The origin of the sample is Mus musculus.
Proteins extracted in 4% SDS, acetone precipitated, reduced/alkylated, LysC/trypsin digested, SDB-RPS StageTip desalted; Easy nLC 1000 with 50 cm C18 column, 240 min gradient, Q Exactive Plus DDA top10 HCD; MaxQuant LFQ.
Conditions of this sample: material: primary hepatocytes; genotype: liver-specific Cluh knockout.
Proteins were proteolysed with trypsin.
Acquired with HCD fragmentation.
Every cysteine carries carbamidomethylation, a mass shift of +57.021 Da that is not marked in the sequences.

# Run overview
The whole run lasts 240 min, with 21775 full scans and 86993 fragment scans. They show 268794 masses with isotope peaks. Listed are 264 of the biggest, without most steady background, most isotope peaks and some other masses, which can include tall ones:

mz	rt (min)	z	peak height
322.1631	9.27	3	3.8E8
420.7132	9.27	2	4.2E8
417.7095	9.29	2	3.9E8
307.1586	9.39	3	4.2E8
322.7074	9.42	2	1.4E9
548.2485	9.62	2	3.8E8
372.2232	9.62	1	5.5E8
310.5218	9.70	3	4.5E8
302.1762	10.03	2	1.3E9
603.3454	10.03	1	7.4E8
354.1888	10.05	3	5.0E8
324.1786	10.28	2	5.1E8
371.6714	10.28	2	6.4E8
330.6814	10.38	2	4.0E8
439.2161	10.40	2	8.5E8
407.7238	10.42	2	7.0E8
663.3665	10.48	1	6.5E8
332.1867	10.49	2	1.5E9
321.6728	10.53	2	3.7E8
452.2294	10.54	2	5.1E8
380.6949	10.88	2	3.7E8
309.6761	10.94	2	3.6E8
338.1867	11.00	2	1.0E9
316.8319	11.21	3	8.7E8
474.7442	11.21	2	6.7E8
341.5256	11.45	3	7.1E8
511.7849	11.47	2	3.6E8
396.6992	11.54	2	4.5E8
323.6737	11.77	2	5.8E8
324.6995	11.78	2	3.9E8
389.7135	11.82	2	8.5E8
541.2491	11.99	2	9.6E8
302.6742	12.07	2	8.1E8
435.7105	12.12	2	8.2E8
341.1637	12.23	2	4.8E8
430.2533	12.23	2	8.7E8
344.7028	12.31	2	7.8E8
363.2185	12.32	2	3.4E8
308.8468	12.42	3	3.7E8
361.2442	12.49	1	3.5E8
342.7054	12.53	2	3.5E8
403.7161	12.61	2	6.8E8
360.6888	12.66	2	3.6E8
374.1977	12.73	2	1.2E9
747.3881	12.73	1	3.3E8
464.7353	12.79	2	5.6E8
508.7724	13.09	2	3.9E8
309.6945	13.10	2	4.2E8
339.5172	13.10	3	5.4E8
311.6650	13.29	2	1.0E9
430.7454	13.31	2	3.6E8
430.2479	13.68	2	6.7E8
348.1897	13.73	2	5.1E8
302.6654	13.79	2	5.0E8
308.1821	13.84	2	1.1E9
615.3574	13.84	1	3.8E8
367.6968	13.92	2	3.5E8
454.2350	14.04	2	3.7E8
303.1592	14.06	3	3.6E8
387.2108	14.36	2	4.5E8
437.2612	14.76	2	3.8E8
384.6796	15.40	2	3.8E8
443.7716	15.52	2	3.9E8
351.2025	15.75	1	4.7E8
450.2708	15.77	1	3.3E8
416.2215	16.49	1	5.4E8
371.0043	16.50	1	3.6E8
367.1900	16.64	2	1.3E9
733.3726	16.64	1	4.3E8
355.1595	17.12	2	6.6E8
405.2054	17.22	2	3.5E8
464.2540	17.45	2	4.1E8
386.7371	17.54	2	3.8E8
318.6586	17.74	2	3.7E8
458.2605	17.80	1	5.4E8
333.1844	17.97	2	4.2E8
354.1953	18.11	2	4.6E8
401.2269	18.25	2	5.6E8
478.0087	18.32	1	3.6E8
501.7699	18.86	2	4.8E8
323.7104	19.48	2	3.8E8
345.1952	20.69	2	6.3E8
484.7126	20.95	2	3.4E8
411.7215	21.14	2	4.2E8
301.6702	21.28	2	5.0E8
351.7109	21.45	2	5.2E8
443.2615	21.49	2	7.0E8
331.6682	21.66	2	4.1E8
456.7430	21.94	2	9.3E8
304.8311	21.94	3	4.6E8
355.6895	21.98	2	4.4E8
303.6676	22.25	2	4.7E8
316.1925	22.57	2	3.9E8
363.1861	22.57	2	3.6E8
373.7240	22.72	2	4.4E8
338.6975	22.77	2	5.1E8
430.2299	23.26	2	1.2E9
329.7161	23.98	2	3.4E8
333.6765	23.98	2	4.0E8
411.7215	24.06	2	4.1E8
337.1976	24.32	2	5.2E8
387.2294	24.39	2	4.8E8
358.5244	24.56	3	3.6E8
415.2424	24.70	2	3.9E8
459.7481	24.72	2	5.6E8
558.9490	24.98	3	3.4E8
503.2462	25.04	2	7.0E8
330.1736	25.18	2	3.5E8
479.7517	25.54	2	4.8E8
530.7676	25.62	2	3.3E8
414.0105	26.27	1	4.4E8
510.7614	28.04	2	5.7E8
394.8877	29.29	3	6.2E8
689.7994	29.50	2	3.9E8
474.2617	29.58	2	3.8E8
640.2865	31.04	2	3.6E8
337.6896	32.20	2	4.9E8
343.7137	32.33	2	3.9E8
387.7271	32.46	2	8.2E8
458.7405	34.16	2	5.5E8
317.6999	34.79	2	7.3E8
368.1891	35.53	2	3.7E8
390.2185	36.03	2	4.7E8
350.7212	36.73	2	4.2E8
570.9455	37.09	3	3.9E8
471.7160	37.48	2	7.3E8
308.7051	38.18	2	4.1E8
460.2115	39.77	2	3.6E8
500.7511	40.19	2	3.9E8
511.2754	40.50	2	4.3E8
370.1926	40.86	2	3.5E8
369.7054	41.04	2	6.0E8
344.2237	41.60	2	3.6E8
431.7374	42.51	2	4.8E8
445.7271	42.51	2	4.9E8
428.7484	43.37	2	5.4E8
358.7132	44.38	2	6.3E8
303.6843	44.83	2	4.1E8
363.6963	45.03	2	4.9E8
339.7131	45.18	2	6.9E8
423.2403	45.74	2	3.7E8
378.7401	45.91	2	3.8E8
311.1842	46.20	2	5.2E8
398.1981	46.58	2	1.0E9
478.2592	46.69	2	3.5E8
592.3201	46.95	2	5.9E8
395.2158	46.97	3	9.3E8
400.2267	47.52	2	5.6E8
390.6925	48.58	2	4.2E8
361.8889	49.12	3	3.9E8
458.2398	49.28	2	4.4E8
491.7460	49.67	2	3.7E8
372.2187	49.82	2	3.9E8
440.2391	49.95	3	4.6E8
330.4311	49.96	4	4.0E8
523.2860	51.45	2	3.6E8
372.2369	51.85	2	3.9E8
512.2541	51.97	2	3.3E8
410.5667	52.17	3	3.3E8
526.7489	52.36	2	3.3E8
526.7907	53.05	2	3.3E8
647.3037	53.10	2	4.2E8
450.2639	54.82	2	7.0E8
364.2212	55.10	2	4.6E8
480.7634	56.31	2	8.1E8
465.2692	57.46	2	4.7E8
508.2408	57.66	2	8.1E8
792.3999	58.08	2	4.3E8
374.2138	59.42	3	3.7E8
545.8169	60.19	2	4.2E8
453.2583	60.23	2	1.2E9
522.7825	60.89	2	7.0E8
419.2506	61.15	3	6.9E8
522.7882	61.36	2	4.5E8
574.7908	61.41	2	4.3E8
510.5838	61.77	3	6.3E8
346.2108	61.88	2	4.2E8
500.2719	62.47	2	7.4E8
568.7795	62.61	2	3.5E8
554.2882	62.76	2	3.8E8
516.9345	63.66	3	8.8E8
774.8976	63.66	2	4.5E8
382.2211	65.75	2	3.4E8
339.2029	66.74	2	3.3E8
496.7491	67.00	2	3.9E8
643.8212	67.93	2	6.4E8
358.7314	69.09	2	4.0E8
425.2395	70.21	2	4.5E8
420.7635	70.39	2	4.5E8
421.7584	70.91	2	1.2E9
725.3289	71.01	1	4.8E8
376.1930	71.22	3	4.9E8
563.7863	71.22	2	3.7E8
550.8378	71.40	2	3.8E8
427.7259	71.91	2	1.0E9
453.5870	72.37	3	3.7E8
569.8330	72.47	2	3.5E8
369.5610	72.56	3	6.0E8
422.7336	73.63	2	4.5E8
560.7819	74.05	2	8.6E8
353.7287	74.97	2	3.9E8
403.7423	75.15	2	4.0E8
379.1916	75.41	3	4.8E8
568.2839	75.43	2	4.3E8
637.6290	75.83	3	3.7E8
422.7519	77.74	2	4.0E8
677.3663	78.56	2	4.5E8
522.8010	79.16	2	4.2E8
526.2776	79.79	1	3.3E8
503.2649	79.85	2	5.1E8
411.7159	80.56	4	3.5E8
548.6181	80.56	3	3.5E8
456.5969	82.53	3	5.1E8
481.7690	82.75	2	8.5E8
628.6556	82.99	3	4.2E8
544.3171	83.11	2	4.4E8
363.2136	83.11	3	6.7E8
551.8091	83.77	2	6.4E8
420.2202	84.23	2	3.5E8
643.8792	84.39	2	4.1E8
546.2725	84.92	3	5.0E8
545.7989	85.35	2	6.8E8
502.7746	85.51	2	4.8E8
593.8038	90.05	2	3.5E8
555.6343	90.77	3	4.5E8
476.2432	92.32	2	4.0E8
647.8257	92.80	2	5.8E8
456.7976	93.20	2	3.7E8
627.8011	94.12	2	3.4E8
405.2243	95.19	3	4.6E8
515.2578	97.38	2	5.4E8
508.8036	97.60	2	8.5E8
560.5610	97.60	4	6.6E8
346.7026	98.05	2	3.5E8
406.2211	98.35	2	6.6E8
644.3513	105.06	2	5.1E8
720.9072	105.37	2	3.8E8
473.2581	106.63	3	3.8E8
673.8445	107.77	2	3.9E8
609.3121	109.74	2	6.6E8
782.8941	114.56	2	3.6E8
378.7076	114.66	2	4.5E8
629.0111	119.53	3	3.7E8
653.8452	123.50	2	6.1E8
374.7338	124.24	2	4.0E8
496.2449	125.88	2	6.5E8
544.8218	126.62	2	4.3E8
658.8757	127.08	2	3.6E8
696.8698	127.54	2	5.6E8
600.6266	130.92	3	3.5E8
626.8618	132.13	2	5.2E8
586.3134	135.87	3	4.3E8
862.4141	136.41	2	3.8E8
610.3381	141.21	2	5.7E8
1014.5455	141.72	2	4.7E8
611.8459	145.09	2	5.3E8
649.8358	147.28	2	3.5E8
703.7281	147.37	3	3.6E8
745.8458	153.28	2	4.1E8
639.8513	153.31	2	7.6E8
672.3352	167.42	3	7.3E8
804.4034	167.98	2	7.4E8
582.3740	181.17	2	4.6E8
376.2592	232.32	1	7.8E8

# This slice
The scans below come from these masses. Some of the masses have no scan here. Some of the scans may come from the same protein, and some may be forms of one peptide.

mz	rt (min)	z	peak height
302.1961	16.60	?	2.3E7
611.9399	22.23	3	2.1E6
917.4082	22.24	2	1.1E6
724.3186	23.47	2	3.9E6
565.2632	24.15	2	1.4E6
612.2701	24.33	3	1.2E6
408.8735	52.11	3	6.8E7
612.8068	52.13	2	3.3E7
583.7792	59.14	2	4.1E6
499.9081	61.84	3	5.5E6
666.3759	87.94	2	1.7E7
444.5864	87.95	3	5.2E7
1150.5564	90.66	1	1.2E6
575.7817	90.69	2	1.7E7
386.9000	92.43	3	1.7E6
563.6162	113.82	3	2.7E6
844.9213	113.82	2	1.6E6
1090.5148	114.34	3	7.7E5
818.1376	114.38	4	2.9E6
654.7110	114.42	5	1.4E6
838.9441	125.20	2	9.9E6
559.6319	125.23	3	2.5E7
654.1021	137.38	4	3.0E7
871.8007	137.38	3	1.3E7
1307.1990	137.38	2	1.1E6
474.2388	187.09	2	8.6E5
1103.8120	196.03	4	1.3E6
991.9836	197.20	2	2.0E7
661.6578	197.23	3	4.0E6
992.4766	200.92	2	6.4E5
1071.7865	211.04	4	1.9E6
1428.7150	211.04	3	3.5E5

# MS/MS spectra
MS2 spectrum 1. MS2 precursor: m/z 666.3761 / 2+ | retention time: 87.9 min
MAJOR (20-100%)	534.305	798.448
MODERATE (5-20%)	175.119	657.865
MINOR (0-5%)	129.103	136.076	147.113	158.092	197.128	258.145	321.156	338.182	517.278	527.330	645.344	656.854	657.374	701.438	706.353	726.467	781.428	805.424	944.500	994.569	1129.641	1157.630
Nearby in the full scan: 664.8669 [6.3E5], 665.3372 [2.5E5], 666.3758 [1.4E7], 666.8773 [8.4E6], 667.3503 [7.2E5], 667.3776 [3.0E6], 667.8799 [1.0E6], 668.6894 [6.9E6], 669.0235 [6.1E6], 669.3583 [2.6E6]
Peak assignments: y1 (175.119), y2 (338.182), y4 (534.305), y6 (706.353), y7 (805.424), b3 (258.145), b5 (527.330), b8 (798.448), b10 (994.569), b11 (1157.630), y1-NH3 (158.092), y2-NH3 (321.156), y4-NH3 (517.278), y8-NH3 (944.500), b8-NH3 (781.428), a11 (1129.641), precursor-H2O^2+ (657.374), precursor-NH3^2+ (657.865), int(PV) (197.128), immonium Y (136.076)
Suggested sequence: LGSLRVGDPVYR 0.99
From: Mitochondrial amidoxime reducing component 2 (Mtarc2, Q922Q1)

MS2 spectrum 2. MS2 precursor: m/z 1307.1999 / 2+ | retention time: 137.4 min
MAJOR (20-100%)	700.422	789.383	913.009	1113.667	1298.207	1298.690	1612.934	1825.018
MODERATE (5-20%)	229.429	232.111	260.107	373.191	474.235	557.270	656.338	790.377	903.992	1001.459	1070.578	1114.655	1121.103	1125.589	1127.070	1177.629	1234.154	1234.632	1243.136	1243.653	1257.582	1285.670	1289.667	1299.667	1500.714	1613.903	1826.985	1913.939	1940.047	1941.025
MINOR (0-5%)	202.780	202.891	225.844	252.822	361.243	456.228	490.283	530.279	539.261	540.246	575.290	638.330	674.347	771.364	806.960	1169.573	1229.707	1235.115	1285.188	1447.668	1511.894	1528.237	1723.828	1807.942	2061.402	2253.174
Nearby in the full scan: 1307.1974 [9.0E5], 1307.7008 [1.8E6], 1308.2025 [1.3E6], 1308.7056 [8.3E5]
Peak assignments: y3 (361.243), y4 (490.283), y6 (700.422), y9 (1113.667), y13 (1511.894), y14 (1612.934), y14^2+ (806.960), y16 (1825.018), y16^2+ (913.009), y17 (1940.047), y19^2+ (1070.578), y20^2+ (1121.103), y21^2+ (1177.629), b2 (260.107), b3 (373.191), b4 (474.235), b5 (575.290), b6 (674.347), b7 (789.383), b9 (1001.459), b14 (1500.714), b17 (1913.939), b20 (2253.174), b20^2+ (1127.070), b22^2+ (1234.154), y16-H2O^2+ (903.992), b4-H2O (456.228), b5-H2O (557.270), b6-H2O (656.338), b7-H2O (771.364), a2 (232.111), precursor-H2O^2+ (1298.207), precursor-NH3^2+ (1298.690)
Suggested sequence: CVLTTVDPDTGIIDRKEPLETLK 0.99
From: Mitochondrial amidoxime reducing component 2 (Mtarc2, Q922Q1)

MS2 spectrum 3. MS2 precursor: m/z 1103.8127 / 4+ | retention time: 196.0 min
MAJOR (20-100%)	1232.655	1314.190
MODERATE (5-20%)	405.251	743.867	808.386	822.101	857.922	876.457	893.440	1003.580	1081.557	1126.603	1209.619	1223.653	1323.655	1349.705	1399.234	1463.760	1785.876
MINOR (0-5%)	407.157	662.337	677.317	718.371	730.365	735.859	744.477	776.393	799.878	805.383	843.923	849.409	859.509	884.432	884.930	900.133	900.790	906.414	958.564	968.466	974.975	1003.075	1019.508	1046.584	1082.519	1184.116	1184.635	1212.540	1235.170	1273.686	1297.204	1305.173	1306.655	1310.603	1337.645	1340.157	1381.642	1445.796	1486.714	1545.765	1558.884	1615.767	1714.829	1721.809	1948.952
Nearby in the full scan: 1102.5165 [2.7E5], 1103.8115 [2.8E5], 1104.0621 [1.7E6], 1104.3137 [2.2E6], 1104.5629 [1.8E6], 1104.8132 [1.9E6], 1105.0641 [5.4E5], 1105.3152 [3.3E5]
Peak assignments: y6 (744.477), y7 (859.509), y8 (958.564), y13 (1445.796), y14 (1558.884), y18^2+ (1003.075), y19^2+ (1046.584), y20^2+ (1126.603), y21^2+ (1184.116), y22^2+ (1232.655), y22^3+ (822.101), y23^2+ (1314.190), y23^3+ (876.457), y24^2+ (1349.705), y24^3+ (900.133), y25^2+ (1399.234), y26^2+ (1463.760), b3 (405.251), b6 (718.371), b8 (968.466), b9 (1081.557), b10 (1209.619), b11 (1323.655), b11^2+ (662.337), b12 (1486.714), b12^2+ (743.867), b13 (1615.767), b13^2+ (808.386), b14 (1714.829), b14^2+ (857.922), b15 (1785.876), b15^2+ (893.440), b16 (1948.952), b16^2+ (974.975), y22-H2O^2+ (1223.653), y23-H2O^2+ (1305.173), b11-NH3 (1306.655), b13-NH3^2+ (799.878), b14-NH3^2+ (849.409), b15-H2O^2+ (884.432), b15-NH3^2+ (884.930), int(NYE) (407.157), int(PSESYL) (677.317), y18^2+ M+1 (1003.580)
Suggested sequence: KLYPSESYLQNYEVAYPDCSPVHLISEASLVDLNTRLK 0.99
From: Mitochondrial amidoxime reducing component 2 (Mtarc2, Q922Q1)

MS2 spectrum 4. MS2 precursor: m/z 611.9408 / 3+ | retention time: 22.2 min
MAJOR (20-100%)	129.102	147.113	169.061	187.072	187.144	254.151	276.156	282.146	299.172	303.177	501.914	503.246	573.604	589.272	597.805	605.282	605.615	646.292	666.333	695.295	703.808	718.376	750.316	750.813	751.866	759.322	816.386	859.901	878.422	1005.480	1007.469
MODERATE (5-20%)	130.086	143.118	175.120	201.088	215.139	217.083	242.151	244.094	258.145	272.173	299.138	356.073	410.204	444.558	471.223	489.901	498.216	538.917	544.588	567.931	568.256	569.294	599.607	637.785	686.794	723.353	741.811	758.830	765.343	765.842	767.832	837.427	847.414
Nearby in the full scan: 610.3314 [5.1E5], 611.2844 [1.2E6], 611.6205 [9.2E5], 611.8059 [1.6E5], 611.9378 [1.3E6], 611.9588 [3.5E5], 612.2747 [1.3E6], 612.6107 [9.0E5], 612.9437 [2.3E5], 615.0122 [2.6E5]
Peak assignments: y1 (147.113), y2 (276.156), y6 (718.376), y7 (847.414), y9 (1005.480), y9^2+ (503.246), y11^2+ (589.272), y12^2+ (646.292), y13^2+ (703.808), y14^2+ (767.832), b2 (187.072), y1-H2O (129.102), y1-NH3 (130.086), y2-H2O (258.145), y12-NH3^2+ (637.785), y13-NH3^2+ (695.295), y14-H2O^2+ (758.830), y14-NH3^2+ (759.322), b2-H2O (169.061), b3-H2O (282.146), b4-H2O (410.204), int(GLQ) (299.172), int(LQDN) (471.223)
Suggested sequence: EGLQDNGDGTENAKEEK 0.99
From: Solute carrier organic anion transporter family member 1A4 (Slco1a4, Q9EP96) (or a close relative)

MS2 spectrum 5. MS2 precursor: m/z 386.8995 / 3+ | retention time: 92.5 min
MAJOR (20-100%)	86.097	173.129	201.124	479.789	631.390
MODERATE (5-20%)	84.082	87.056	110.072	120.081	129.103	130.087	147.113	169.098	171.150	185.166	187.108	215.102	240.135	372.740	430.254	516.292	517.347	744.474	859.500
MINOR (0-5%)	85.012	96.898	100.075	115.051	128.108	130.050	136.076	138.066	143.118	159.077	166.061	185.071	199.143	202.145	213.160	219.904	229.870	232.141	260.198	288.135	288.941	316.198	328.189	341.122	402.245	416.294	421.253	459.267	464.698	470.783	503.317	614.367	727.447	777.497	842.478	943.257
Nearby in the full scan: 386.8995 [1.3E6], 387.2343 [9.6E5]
Peak assignments: y1 (147.113), y2 (260.198), y3 (416.294), y4 (517.347), y5 (631.390), y5^2+ (316.198), y6 (744.474), y6^2+ (372.740), y7 (859.500), y7^2+ (430.254), y8^2+ (479.789), b2 (201.124), y1-H2O (129.103), y1-NH3 (130.087), y5-NH3 (614.367), y6-NH3 (727.447), y7-NH3 (842.478), y7-H2O^2+ (421.253), y8-H2O^2+ (470.783), a2 (173.129), int(LV-CO) (185.166), int(VD-CO) (187.108), int(LV) (213.160), int(VD) (215.102), int(LVD) (328.189), immonium K-NH3 (84.082), immonium L/I (86.097), immonium N (87.056)
Suggested sequence: SLVDLNTRLK 0.99
From: Mitochondrial amidoxime reducing component 2 (Mtarc2, Q922Q1)

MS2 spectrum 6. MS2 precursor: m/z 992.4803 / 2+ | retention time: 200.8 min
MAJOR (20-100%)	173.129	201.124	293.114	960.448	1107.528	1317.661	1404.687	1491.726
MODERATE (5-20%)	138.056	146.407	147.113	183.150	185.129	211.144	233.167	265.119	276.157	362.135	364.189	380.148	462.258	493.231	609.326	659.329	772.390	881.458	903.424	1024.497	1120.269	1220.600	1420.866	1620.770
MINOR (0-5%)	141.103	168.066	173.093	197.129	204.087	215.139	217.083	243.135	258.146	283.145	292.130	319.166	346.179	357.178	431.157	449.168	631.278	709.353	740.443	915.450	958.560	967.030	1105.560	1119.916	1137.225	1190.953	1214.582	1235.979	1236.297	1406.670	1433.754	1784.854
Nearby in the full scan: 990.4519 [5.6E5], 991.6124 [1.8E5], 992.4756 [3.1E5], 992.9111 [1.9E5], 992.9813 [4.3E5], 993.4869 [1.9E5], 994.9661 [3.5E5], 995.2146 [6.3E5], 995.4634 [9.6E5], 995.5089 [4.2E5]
Peak assignments: y1 (147.113), y2 (276.157), y4 (462.258), y5 (609.326), y6 (772.390), y7 (903.424), y8 (960.448), y9 (1107.528), y10 (1220.600), y11 (1317.661), y11^2+ (659.329), y12 (1404.687), y13 (1491.726), y14 (1620.770), b2 (201.124), b3 (364.189), b4 (493.231), b9 (1024.497), y2-H2O (258.146), b3-H2O (346.179), a2 (173.129), int(PL-CO) (183.150), int(PL) (211.144), int(Q(deam)S) (217.083), int(YQ(deam)-CO) (265.119), int(YQ(deam)) (293.114), int(YQ(deam)S-H2O) (362.135), int(YQ(deam)S) (380.148)
Suggested sequence: SIYQ(deam)SSPLFGMYFSVEK 0.99
From: Mitochondrial amidoxime reducing component 2 (Mtarc2, Q922Q1)

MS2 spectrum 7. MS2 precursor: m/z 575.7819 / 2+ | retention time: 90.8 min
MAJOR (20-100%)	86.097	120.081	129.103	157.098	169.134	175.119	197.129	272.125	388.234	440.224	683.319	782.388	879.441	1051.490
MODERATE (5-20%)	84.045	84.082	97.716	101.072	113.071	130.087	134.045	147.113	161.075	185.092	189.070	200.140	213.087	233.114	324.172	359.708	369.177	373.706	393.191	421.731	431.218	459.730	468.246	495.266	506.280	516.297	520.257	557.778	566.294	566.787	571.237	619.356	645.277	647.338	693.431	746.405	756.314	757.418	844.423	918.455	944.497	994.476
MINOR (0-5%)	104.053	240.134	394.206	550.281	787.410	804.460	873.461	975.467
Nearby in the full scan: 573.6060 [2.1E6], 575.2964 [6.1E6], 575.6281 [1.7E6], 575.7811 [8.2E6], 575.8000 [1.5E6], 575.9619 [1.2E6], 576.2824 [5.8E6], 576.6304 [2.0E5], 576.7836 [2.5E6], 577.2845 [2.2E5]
Peak assignments: y1 (134.045), y2 (233.114), y4 (520.257), y5 (683.319), y6 (782.388), y7 (879.441), y7^2+ (440.224), y8 (994.476), y9 (1051.490), b2 (157.098), b3 (272.125), b4 (369.177), b5 (468.246), b7 (787.410), b7^2+ (394.206), b8 (918.455), b8^2+ (459.730), y7-H2O^2+ (431.218), a2 (129.103), int(PV-CO) (169.134), int(DP-CO) (185.092), int(PV) (197.129), int(DP) (213.087), int(PVYR) (516.297), int(VYRM) (550.281), int(PVYRM) (647.338), int(PVYRMV) (746.405), immonium M (104.053)
Suggested sequence: VGDPVYRMVD 0.99
From: Mitochondrial amidoxime reducing component 2 (Mtarc2, Q922Q1)

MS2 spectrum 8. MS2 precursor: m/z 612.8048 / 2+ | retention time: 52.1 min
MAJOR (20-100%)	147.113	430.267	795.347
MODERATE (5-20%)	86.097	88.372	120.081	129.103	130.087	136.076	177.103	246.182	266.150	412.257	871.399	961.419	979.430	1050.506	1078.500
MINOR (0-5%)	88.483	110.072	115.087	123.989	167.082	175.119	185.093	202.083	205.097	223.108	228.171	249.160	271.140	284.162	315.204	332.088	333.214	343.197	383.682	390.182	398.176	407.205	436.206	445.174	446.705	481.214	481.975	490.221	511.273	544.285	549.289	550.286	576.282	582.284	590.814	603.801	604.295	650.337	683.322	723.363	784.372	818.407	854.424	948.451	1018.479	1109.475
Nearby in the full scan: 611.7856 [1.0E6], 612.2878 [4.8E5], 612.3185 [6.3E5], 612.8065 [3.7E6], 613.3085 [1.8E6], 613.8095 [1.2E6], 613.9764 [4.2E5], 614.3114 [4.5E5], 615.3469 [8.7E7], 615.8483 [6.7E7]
Peak assignments: y1 (147.113), y2 (246.182), y3 (333.214), y4 (430.267), y7 (818.407), b3 (407.205), b6 (795.347), b6^2+ (398.176), b7^2+ (446.705), b8 (979.430), b8^2+ (490.221), b9 (1078.500), y1-H2O (129.103), y1-NH3 (130.087), y2-H2O (228.171), y3-H2O (315.204), y4-H2O (412.257), b3-NH3 (390.182), b8-H2O (961.419), b8-H2O^2+ (481.214), a2 (223.108), a9 (1050.506), precursor-H2O^2+ (603.801), precursor-NH3^2+ (604.295), int(PS-H2O) (167.082), int(PS) (185.093), int(PSV-H2O) (266.150), int(PSV) (284.162), immonium L/I (86.097), immonium Y (136.076)
Suggested sequence: SYRLCDPSVK 0.99
From: Mitochondrial amidoxime reducing component 2 (Mtarc2, Q922Q1)

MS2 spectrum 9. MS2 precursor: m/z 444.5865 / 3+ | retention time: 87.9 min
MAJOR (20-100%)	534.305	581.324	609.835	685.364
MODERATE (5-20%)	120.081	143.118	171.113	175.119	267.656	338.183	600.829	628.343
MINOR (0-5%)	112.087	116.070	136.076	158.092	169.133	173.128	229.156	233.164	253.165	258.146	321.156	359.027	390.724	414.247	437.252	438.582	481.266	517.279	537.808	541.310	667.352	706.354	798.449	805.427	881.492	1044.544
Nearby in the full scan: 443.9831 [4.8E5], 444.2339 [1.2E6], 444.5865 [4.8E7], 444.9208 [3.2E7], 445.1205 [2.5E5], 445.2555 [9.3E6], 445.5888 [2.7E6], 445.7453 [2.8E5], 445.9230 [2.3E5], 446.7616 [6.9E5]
The same neutral mass as scan 1, at another charge and at about the same time. The peaks in common include that scan's b3, b8, y1, y2, y4, y6 and y7.
Peak assignments: y1 (175.119), y2 (338.183), y3 (437.252), y4 (534.305), y4^2+ (267.656), y6 (706.354), y7 (805.427), y8^2+ (481.266), y9^2+ (537.808), y10^2+ (581.324), y11^2+ (609.835), b2 (171.113), b3 (258.146), b8 (798.449), y1-NH3 (158.092), y2-NH3 (321.156), y4-NH3 (517.279), y11-H2O^2+ (600.829), b8-H2O^2+ (390.724), a2 (143.118), precursor-H2O^3+ (438.582), int(GSLR) (414.247), immonium R-NH3 (112.087), immonium Y (136.076)
Suggested sequence: LGSLRVGDPVYR 0.99
From: Mitochondrial amidoxime reducing component 2 (Mtarc2, Q922Q1)

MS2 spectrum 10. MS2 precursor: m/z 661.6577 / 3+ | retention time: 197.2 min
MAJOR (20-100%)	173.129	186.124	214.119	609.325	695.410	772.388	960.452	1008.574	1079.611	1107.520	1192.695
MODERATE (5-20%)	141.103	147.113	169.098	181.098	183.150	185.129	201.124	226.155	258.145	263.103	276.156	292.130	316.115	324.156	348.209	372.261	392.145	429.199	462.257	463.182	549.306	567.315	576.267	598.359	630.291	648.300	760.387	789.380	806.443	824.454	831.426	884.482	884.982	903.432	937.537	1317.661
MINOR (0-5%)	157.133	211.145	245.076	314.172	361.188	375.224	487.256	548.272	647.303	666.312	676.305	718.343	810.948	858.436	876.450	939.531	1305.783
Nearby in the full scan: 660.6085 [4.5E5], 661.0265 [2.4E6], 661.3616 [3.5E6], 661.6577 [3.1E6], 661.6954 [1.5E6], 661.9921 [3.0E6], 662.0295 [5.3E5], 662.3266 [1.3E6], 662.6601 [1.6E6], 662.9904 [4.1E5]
Against scan 6, this peptide measures about 0.99 Da lighter. The peaks in common include that scan's y2, y4, y5, y6, y7, y8, y9 and y11.
Peak assignments: y1 (147.113), y2 (276.156), y3 (375.224), y4 (462.257), y5 (609.325), y6 (772.388), y7 (903.432), y8 (960.452), y9 (1107.520), y11 (1317.661), b2 (201.124), b6 (666.312), b8 (876.450), y2-H2O (258.145), b6-H2O (648.300), b8-H2O (858.436), a2 (173.129)
Suggested sequence: SIYQSSPLFGMYFSVEK 0.99
From: Mitochondrial amidoxime reducing component 2 (Mtarc2, Q922Q1)
Probable second peptide in the scan: NVFDEAILAALEPPEPKK, 3+, precursor 661.03. Ions: b2 (214.119), b3 (361.188), y3 (372.261), y5 (598.359), y6 (695.410), b7 (789.380), y7 (824.454), y8 (937.537), y9 (1008.574), y10 (1079.611), y11 (1192.695), y12 (1305.783)

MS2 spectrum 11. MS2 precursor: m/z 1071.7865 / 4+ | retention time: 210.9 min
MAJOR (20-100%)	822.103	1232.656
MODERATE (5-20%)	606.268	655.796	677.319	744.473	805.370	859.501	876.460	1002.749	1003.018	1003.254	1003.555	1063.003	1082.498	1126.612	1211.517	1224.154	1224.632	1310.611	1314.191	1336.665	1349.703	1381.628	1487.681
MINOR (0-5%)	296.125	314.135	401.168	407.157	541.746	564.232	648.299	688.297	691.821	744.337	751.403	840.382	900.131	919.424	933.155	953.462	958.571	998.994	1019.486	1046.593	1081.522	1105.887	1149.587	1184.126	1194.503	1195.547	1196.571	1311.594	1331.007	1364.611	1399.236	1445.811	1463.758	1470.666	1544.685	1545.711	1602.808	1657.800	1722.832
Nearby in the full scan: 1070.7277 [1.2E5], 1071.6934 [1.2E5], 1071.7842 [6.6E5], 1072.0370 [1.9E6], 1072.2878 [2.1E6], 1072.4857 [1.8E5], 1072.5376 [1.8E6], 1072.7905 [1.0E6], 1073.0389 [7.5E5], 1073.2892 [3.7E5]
Compared with scan 3, this peptide measures about 128.10 Da lighter. Recurring here: scan 3's y22^2+, y22^3+, y23^2+, y23^3+, y24^2+, y24^3+, y25^2+ and y26^2+. Shifted by that mass: scan 3's b9 to 953.462 (b8 here), b10 to 1081.522 (b9 here), b11 to 1195.547 (b10 here), b13 to 1487.681 (b12 here), b15 to 1657.800 (b14 here).
Peak assignments: y6 (744.473), y7 (859.501), y8 (958.571), y13 (1445.811), y19^2+ (1046.593), y20^2+ (1126.612), y20^3+ (751.403), y21^2+ (1184.126), y22^2+ (1232.656), y22^3+ (822.103), y23^2+ (1314.191), y23^3+ (876.460), y24^2+ (1349.703), y24^3+ (900.131), y25^2+ (1399.236), y25^3+ (933.155), y26^2+ (1463.758), y35^3+ (1336.665), y35^4+ (1002.749), b6 (677.319), b7 (840.382), b8 (953.462), b9 (1081.522), b10 (1195.547), b12 (1487.681), b14 (1657.800), y22-NH3^2+ (1224.154), b12-NH3 (1470.666), int(PSE-H2O) (296.125), int(PSE) (314.135), int(PSES) (401.168), int(NYE) (407.157), int(PSESY) (564.232)
Suggested sequence: LYPSESYLQNYEVAYPDCSPVHLISEASLVDLNTRLK 0.99
From: Mitochondrial amidoxime reducing component 2 (Mtarc2, Q922Q1)

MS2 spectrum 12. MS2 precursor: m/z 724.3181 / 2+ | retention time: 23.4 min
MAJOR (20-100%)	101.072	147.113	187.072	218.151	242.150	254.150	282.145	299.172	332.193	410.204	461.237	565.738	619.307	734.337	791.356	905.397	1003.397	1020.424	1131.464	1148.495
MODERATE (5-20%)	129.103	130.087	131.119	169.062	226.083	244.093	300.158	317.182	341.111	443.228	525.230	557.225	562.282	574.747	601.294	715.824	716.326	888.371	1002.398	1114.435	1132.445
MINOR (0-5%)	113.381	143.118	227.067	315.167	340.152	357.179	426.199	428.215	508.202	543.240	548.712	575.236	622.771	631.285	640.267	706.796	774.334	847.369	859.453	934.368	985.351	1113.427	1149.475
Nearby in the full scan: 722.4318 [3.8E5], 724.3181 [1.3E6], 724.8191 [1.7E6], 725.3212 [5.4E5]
Against scan 4, the neutral mass is about 386.18 Da lighter. Shared peaks include that scan's b2 and y1. Moved by the same mass, divided by the ion's charge: that scan's y6 to 332.193 (y3 here), y7 to 461.237 (y4 here), y9 to 619.307 (y6 here), y14^2+ to 574.747 (y11^2+ here).
Peak assignments: y1 (147.113), y2 (218.151), y3 (332.193), y4 (461.237), y5 (562.282), y6 (619.307), y7 (734.337), y8 (791.356), y9 (905.397), y10 (1020.424), y11 (1148.495), y11^2+ (574.747), y12^2+ (631.285), b2 (187.072), b3 (300.158), b4 (428.215), b5 (543.240), y1-H2O (129.103), y1-NH3 (130.087), y3-NH3 (315.167), y4-H2O (443.228), y6-H2O (601.294), y7-H2O (716.326), y8-NH3 (774.334), y9-NH3 (888.371), y10-NH3 (1003.397), y11-NH3 (1131.464), y11-H2O^2+ (565.738), y12-NH3^2+ (622.771), b2-H2O (169.062), b3-H2O (282.145), b4-H2O (410.204), b5-H2O (525.230), b6-NH3 (640.267), int(LQ) (242.150), int(QD) (244.093), int(GLQ) (299.172), int(LQD) (357.179), immonium Q (101.072)
Suggested sequence: EGLQDNGDGTENAK 0.99
From: Solute carrier organic anion transporter family member 1A4 (Slco1a4, Q9EP96) (or a close relative)

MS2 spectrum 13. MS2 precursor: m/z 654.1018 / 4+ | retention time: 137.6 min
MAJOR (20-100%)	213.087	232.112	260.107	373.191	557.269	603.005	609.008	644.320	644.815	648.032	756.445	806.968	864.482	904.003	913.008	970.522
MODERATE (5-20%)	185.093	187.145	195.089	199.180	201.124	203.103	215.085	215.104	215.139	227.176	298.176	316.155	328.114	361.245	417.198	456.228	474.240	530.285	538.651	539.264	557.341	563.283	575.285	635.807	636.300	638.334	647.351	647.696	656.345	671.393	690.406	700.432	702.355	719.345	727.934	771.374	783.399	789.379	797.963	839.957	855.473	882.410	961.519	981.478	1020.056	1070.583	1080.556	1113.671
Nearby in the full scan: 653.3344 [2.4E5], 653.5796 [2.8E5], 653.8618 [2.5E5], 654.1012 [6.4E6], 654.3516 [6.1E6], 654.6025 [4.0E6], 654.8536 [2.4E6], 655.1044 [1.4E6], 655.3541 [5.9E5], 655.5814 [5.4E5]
The same neutral mass as scan 2, at another charge and at about the same time. The peaks in common include that scan's b5, b7, y3, y6, y9, y14^2+, y16^2+ and y19^2+.
Peak assignments: y3 (361.245), y6 (700.432), y9 (1113.671), y9^2+ (557.341), y11^2+ (671.393), y12^2+ (727.934), y13^2+ (756.445), y14^2+ (806.968), y15^2+ (864.482), y16^2+ (913.008), y16^3+ (609.008), y17^2+ (970.522), y17^3+ (647.351), y18^2+ (1020.056), y19^2+ (1070.583), b2 (260.107), b3 (373.191), b4 (474.240), b5 (575.285), b7 (789.379), y14-H2O^2+ (797.963), y15-H2O^2+ (855.473), y16-H2O^2+ (904.003), y17-H2O^2+ (961.519), b4-H2O (456.228), b6-H2O (656.345), b7-H2O (771.374), a2 (232.112), int(DP-CO) (185.093), int(LT-CO) (187.145), int(II-CO) (199.180), int(TV) (201.124), int(TT) (203.103), int(DP) (213.087), int(VD) (215.104), int(LT) (215.139), int(II) (227.176), int(DPD) (328.114), int(TTVD) (417.198)
Suggested sequence: CVLTTVDPDTGIIDRKEPLETLK 0.99
From: Mitochondrial amidoxime reducing component 2 (Mtarc2, Q922Q1)

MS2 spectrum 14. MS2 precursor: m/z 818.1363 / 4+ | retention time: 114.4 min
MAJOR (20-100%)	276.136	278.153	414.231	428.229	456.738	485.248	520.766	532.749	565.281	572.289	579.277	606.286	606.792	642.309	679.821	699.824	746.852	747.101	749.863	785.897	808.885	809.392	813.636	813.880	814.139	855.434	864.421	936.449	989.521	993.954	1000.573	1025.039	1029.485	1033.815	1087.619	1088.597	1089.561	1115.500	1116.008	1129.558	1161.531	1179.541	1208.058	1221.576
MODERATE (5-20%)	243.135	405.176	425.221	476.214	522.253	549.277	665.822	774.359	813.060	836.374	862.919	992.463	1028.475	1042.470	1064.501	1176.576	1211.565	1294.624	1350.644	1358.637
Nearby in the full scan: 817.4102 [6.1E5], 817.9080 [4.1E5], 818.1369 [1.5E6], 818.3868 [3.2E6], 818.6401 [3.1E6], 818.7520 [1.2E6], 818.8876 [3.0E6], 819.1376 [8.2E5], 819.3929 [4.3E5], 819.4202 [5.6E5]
Peak assignments: y4 (522.253), y5 (579.277), y7 (836.374), y16^2+ (862.919), y17^2+ (936.449), y18^2+ (993.954), y19^2+ (1029.485), y21^2+ (1115.500), y23^2+ (1179.541), y24^2+ (1208.058), y28^4+ (746.852), y29^3+ (1033.815), b7 (855.434), b7^2+ (428.229), b8^2+ (456.738), b9^2+ (485.248), b10^2+ (520.766), b11^2+ (549.277), b12^2+ (606.792), b13^2+ (642.309), b14^2+ (699.824), b23^3+ (774.359), precursor-H2O^4+ (813.636), precursor-NH3^4+ (813.880), y28^4+ M+1 (747.101), y21^2+ M+1 (1116.008)
Suggested sequence: GLDYRLHGGAGDADFSYRGPAGSIEQGPYDK 0.90
From: Chloride channel CLIC-like protein 1 (Clcc1, Q99LI2)

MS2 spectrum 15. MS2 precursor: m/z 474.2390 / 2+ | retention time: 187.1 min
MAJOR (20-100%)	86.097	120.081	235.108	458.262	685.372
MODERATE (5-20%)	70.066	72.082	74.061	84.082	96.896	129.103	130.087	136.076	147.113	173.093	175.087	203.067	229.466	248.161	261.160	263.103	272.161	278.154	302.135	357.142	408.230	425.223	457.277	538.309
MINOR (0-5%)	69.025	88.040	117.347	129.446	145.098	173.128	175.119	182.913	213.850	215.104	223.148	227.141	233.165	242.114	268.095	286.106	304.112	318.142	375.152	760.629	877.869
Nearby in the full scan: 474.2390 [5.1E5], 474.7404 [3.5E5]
Peak assignments: y1 (147.113), y2 (278.154), y3 (425.223), y4 (538.309), y5 (685.372), b2 (263.103), y1-H2O (129.103), y1-NH3 (130.087), a1 (88.040), a2 (235.108), int(FL-CO) (233.165), int(FL) (261.160), int(FFL) (408.230), immonium K-NH3 (84.082), immonium L/I (86.097), immonium F (120.081)
Suggested sequence: DFFLFMK 0.99
From: Solute carrier organic anion transporter family member 1A4 (Slco1a4, Q9EP96)

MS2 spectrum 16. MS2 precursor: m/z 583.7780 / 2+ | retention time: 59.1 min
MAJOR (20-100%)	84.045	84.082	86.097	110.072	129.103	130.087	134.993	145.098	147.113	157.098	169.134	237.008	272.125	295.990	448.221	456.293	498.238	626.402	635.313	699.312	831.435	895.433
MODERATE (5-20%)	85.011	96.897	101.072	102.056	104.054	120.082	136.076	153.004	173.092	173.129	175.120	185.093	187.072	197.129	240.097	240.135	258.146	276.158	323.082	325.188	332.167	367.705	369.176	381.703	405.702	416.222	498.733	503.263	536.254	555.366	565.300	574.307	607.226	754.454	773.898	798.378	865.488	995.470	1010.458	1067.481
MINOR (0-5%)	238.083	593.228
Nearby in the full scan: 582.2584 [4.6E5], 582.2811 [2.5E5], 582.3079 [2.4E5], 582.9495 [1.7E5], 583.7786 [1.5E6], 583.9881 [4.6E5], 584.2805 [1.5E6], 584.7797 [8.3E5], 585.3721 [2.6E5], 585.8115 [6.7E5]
Relative to scan 7, this peptide measures about 15.99 Da heavier. Shared peaks include that scan's b2, b3 and b4. Moved by the same mass, divided by the ion's charge: that scan's y4 to 536.254, y5 to 699.312, y6 to 798.378, y7 to 895.433, y7^2+ to 448.221.
Peak assignments: y4 (536.254), y5 (699.312), y6 (798.378), y7 (895.433), y7^2+ (448.221), y8 (1010.458), y9 (1067.481), b2 (157.098), b3 (272.125), b4 (369.176), y5-CH4SO (635.313), y7-CH4SO (831.435), y7-CH4SO^2+ (416.222), a2 (129.103), immonium M (104.054), immonium Y (136.076)
Suggested sequence: VGDPVYRM(ox)VD 0.99
From: Mitochondrial amidoxime reducing component 2 (Mtarc2, Q922Q1)

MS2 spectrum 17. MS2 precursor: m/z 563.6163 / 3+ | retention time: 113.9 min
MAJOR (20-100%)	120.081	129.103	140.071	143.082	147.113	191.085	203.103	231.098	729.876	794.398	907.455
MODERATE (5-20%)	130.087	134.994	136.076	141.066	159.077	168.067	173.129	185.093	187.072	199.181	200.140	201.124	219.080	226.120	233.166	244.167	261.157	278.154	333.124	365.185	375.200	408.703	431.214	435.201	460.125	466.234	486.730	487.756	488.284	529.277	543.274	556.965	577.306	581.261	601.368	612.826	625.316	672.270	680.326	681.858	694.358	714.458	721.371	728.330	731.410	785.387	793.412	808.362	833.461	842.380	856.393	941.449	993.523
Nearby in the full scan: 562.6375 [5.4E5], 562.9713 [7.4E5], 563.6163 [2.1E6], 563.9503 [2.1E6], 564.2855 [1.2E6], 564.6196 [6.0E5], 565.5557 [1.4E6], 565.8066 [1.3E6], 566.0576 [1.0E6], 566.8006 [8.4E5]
Peak assignments: y1 (147.113), y2 (278.154), y3 (365.185), y4 (466.234), y5 (581.261), y6 (728.330), y7 (856.393), y10^2+ (612.826), y11^2+ (694.358), y12^2+ (729.876), y13^2+ (794.398), b2 (231.098), b7 (833.461), y1-H2O (129.103), y1-NH3 (130.087), y13-H2O^2+ (785.387), a2 (203.103), int(SM-CO) (191.085), int(SM) (219.080), int(LVQF) (488.284), immonium F (120.081), immonium Y (136.076)
Suggested sequence: TQ(deam)AYRLVQFDTSMK 0.99
From: Mitochondrial amidoxime reducing component 2 (Mtarc2, Q922Q1)

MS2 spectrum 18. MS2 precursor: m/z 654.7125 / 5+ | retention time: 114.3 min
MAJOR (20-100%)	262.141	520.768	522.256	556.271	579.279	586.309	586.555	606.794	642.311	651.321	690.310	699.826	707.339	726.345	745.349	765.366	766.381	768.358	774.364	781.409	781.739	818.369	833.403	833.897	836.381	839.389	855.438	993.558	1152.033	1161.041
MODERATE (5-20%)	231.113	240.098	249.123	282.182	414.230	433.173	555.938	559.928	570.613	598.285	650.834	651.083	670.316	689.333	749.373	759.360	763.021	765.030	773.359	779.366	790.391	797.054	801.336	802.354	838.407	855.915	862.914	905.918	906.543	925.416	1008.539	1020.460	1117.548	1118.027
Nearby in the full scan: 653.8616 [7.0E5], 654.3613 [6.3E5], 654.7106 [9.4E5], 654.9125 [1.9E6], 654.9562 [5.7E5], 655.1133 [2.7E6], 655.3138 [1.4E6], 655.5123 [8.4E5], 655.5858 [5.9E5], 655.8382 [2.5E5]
The same neutral mass as scan 14, in a different charge state and at about the same time. Recurring here: that scan's b12^2+, b13^2+, b14^2+, b23^3+, y4, y5, y7 and y16^2+.
Peak assignments: y2 (262.141), y4 (522.256), y5 (579.279), y6 (707.339), y7 (836.381), y16^2+ (862.914), b10^2+ (520.768), b12^2+ (606.794), b13^2+ (642.311), b14^2+ (699.826), b15^2+ (773.359), b19^3+ (670.316), b21^3+ (726.345), b22^3+ (745.349), b23^2+ (1161.041), b23^3+ (774.364), y6-H2O (689.333), y6-NH3 (690.310), y7-H2O (818.369), b12-NH3^2+ (598.285), b23-H2O^2+ (1152.033), int(GPYD) (433.173)
Suggested sequence: GLDYRLHGGAGDADFSYRGPAGSIEQGPYDK 0.99
From: Chloride channel CLIC-like protein 1 (Clcc1, Q99LI2)

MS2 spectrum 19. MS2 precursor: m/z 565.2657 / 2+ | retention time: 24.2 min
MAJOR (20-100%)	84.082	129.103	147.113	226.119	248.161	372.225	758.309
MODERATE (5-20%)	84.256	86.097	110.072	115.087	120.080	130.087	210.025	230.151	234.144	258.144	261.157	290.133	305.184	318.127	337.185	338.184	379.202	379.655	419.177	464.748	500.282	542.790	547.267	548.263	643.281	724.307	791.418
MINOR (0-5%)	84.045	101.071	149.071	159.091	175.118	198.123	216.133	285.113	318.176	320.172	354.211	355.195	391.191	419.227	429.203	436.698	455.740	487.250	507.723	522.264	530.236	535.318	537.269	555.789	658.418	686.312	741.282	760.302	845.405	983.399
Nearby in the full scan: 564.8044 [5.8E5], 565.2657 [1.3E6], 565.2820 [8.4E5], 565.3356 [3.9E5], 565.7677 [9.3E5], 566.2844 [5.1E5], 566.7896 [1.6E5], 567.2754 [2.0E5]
Peak assignments: none
Suggested sequence: unassigned

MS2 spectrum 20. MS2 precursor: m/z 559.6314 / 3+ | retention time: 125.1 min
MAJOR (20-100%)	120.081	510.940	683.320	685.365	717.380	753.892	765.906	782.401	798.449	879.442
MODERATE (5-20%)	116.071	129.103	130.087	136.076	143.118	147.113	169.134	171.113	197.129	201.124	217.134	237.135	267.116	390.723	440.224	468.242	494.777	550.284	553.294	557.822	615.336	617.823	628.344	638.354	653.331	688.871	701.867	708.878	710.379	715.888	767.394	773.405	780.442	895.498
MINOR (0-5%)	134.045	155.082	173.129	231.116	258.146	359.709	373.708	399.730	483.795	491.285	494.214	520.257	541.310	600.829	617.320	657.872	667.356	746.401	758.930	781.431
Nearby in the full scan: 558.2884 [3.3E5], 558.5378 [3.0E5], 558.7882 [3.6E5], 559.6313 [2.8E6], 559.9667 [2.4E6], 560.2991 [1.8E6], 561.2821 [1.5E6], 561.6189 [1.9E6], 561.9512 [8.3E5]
Relative to scan 9, the neutral mass is about 345.13 Da heavier. Recurring here: that scan's b2, b3 and b8. Shifted by that mass, divided by the ion's charge: that scan's y1 to 520.257 (y4 here), y2 to 683.320 (y5 here), y4 to 879.442 (y7 here), y4^2+ to 440.224 (y7^2+ here), y9^2+ to 710.379 (y12^2+ here).
Peak assignments: y1 (134.045), y4 (520.257), y5 (683.320), y7 (879.442), y7^2+ (440.224), y12^2+ (710.379), y13^2+ (753.892), b2 (171.113), b3 (258.146), b8 (798.449), b8^2+ (399.730), b9 (895.498), y12-NH3^2+ (701.867), y14-H2O^2+ (773.405), b8-H2O (780.442), b8-H2O^2+ (390.723), a2 (143.118), int(PV-CO) (169.134), int(SL-CO) (173.129), int(PV) (197.129), int(SL) (201.124), int(MV) (231.116), int(VYRM) (550.284), int(PVYRMV) (746.401), immonium Y (136.076)
Suggested sequence: LGSLRVGDPVYRMVD 0.99
From: Mitochondrial amidoxime reducing component 2 (Mtarc2, Q922Q1)

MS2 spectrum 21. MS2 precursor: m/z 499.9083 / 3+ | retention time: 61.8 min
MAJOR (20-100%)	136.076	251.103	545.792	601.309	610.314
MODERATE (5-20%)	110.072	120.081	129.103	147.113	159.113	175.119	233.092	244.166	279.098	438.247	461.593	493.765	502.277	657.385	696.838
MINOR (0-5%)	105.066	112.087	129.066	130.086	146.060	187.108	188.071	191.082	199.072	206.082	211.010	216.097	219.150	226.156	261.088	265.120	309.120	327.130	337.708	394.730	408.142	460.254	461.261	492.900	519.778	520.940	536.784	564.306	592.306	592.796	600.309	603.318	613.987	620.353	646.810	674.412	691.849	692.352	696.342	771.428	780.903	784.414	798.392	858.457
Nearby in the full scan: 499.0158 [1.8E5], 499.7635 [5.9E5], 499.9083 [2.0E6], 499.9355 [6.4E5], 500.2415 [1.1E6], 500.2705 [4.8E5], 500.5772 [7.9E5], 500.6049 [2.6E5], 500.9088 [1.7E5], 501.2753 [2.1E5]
Peak assignments: y1 (175.119), y5 (674.412), y5^2+ (337.708), y6^2+ (394.730), y7^2+ (438.247), y8^2+ (502.277), y9^2+ (545.792), y10^2+ (610.314), y11^2+ (691.849), b2 (279.098), b3 (408.142), y3-NH3 (461.261), y5-NH3 (657.385), y6-NH3 (771.428), y7-NH3 (858.457), y8-NH3^2+ (493.765), y9-H2O^2+ (536.784), y10-H2O^2+ (601.309), b2-H2O (261.088), a2 (251.103), int(SQ) (216.097), immonium R-NH3 (112.087), immonium F (120.081), immonium Y (136.076)
Suggested sequence: DYESQSNPVFRR 0.99
From: Chloride channel CLIC-like protein 1 (Clcc1, Q99LI2)

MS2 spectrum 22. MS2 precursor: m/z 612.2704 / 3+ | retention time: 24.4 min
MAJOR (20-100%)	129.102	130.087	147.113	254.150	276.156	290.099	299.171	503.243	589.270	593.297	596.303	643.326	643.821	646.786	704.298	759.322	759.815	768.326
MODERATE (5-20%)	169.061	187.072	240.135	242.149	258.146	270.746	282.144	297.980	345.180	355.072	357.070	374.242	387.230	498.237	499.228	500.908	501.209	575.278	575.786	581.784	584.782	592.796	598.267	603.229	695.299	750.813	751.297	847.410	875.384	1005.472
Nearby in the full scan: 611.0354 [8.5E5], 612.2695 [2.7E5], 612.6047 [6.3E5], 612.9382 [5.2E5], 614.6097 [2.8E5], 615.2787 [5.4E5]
Relative to scan 4, this peptide measures about 0.99 Da heavier. Shared peaks include scan 4's b2, y1, y2, y7, y9, y9^2+ and y11^2+. Moved by the same mass, divided by the ion's charge: that scan's y12^2+ to 646.786, y13^2+ to 704.298, y14^2+ to 768.326.
Peak assignments: y1 (147.113), y2 (276.156), y7 (847.410), y9 (1005.472), y9^2+ (503.243), y11^2+ (589.270), y12^2+ (646.786), y13^2+ (704.298), y14^2+ (768.326), b2 (187.072), y1-H2O (129.102), y1-NH3 (130.087), y2-H2O (258.146), y13-H2O^2+ (695.299), y14-H2O^2+ (759.322), y14-NH3^2+ (759.815), b2-H2O (169.061), b3-H2O (282.144), int(LQ) (242.149), int(GLQ) (299.171)
Suggested sequence: EGLQDN(deam)GDGTENAKEEK 0.98
From: Solute carrier organic anion transporter family member 1A4 (Slco1a4, Q9EP96) (or a close relative)

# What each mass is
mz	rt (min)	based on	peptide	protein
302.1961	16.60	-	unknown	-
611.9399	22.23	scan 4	EGLQDNGDGTENAKEEK	Slco1a4 (or a close relative)
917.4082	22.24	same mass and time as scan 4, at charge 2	EGLQDNGDGTENAKEEK	Slco1a4 (or a close relative)
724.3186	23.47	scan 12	EGLQDNGDGTENAK	Slco1a4 (or a close relative)
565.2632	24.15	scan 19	unknown	-
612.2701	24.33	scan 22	EGLQDN(deam)GDGTENAKEEK	Slco1a4 (or a close relative)
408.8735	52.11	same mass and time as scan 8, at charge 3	SYRLCDPSVK	Mtarc2
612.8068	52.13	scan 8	SYRLCDPSVK	Mtarc2
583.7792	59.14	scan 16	VGDPVYRM(ox)VD	Mtarc2
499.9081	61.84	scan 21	DYESQSNPVFRR	Clcc1
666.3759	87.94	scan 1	LGSLRVGDPVYR	Mtarc2
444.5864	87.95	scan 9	LGSLRVGDPVYR	Mtarc2
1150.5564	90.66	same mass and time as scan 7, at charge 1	VGDPVYRMVD	Mtarc2
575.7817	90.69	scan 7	VGDPVYRMVD	Mtarc2
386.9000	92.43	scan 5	SLVDLNTRLK	Mtarc2
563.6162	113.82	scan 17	TQ(deam)AYRLVQFDTSMK	Mtarc2
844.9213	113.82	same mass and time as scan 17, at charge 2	TQ(deam)AYRLVQFDTSMK	Mtarc2
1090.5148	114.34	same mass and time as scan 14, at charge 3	GLDYRLHGGAGDADFSYRGPAGSIEQGPYDK	Clcc1
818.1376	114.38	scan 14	GLDYRLHGGAGDADFSYRGPAGSIEQGPYDK	Clcc1
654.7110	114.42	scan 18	GLDYRLHGGAGDADFSYRGPAGSIEQGPYDK	Clcc1
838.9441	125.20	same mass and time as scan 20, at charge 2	LGSLRVGDPVYRMVD	Mtarc2
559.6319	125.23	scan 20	LGSLRVGDPVYRMVD	Mtarc2
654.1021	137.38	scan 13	CVLTTVDPDTGIIDRKEPLETLK	Mtarc2
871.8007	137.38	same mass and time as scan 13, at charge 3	CVLTTVDPDTGIIDRKEPLETLK	Mtarc2
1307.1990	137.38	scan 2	CVLTTVDPDTGIIDRKEPLETLK	Mtarc2
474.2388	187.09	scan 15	DFFLFMK	Slco1a4
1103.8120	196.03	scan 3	KLYPSESYLQNYEVAYPDCSPVHLISEASLVDLNTRLK	Mtarc2
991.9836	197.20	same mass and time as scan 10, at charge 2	SIYQSSPLFGMYFSVEK	Mtarc2
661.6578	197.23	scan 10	SIYQSSPLFGMYFSVEK	Mtarc2
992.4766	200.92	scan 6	SIYQ(deam)SSPLFGMYFSVEK	Mtarc2
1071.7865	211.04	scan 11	LYPSESYLQNYEVAYPDCSPVHLISEASLVDLNTRLK	Mtarc2
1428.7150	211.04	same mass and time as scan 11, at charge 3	LYPSESYLQNYEVAYPDCSPVHLISEASLVDLNTRLK	Mtarc2

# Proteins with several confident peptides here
- Scans 1, 2, 3, 5, 6, 7, 8, 9, 10, 11, 13, 16, 17 and 20: 10 peptides of Mitochondrial amidoxime reducing component 2 (Mtarc2, Q922Q1). These scans cover residues 174-187, 193-230 and 274-338 of its 338 residues.
- Scans 4, 12, 15 and 22: 3 peptides of Solute carrier organic anion transporter family member 1A4 (Slco1a4, Q9EP96). These scans cover residues 273-289 and 304-310 of its 670 residues. 2 of the peptides could also come from a close relative.
- Scans 14, 18 and 21: 2 peptides of Chloride channel CLIC-like protein 1 (Clcc1, Q99LI2). These scans cover residues 88-99 and 384-414 of its 539 residues.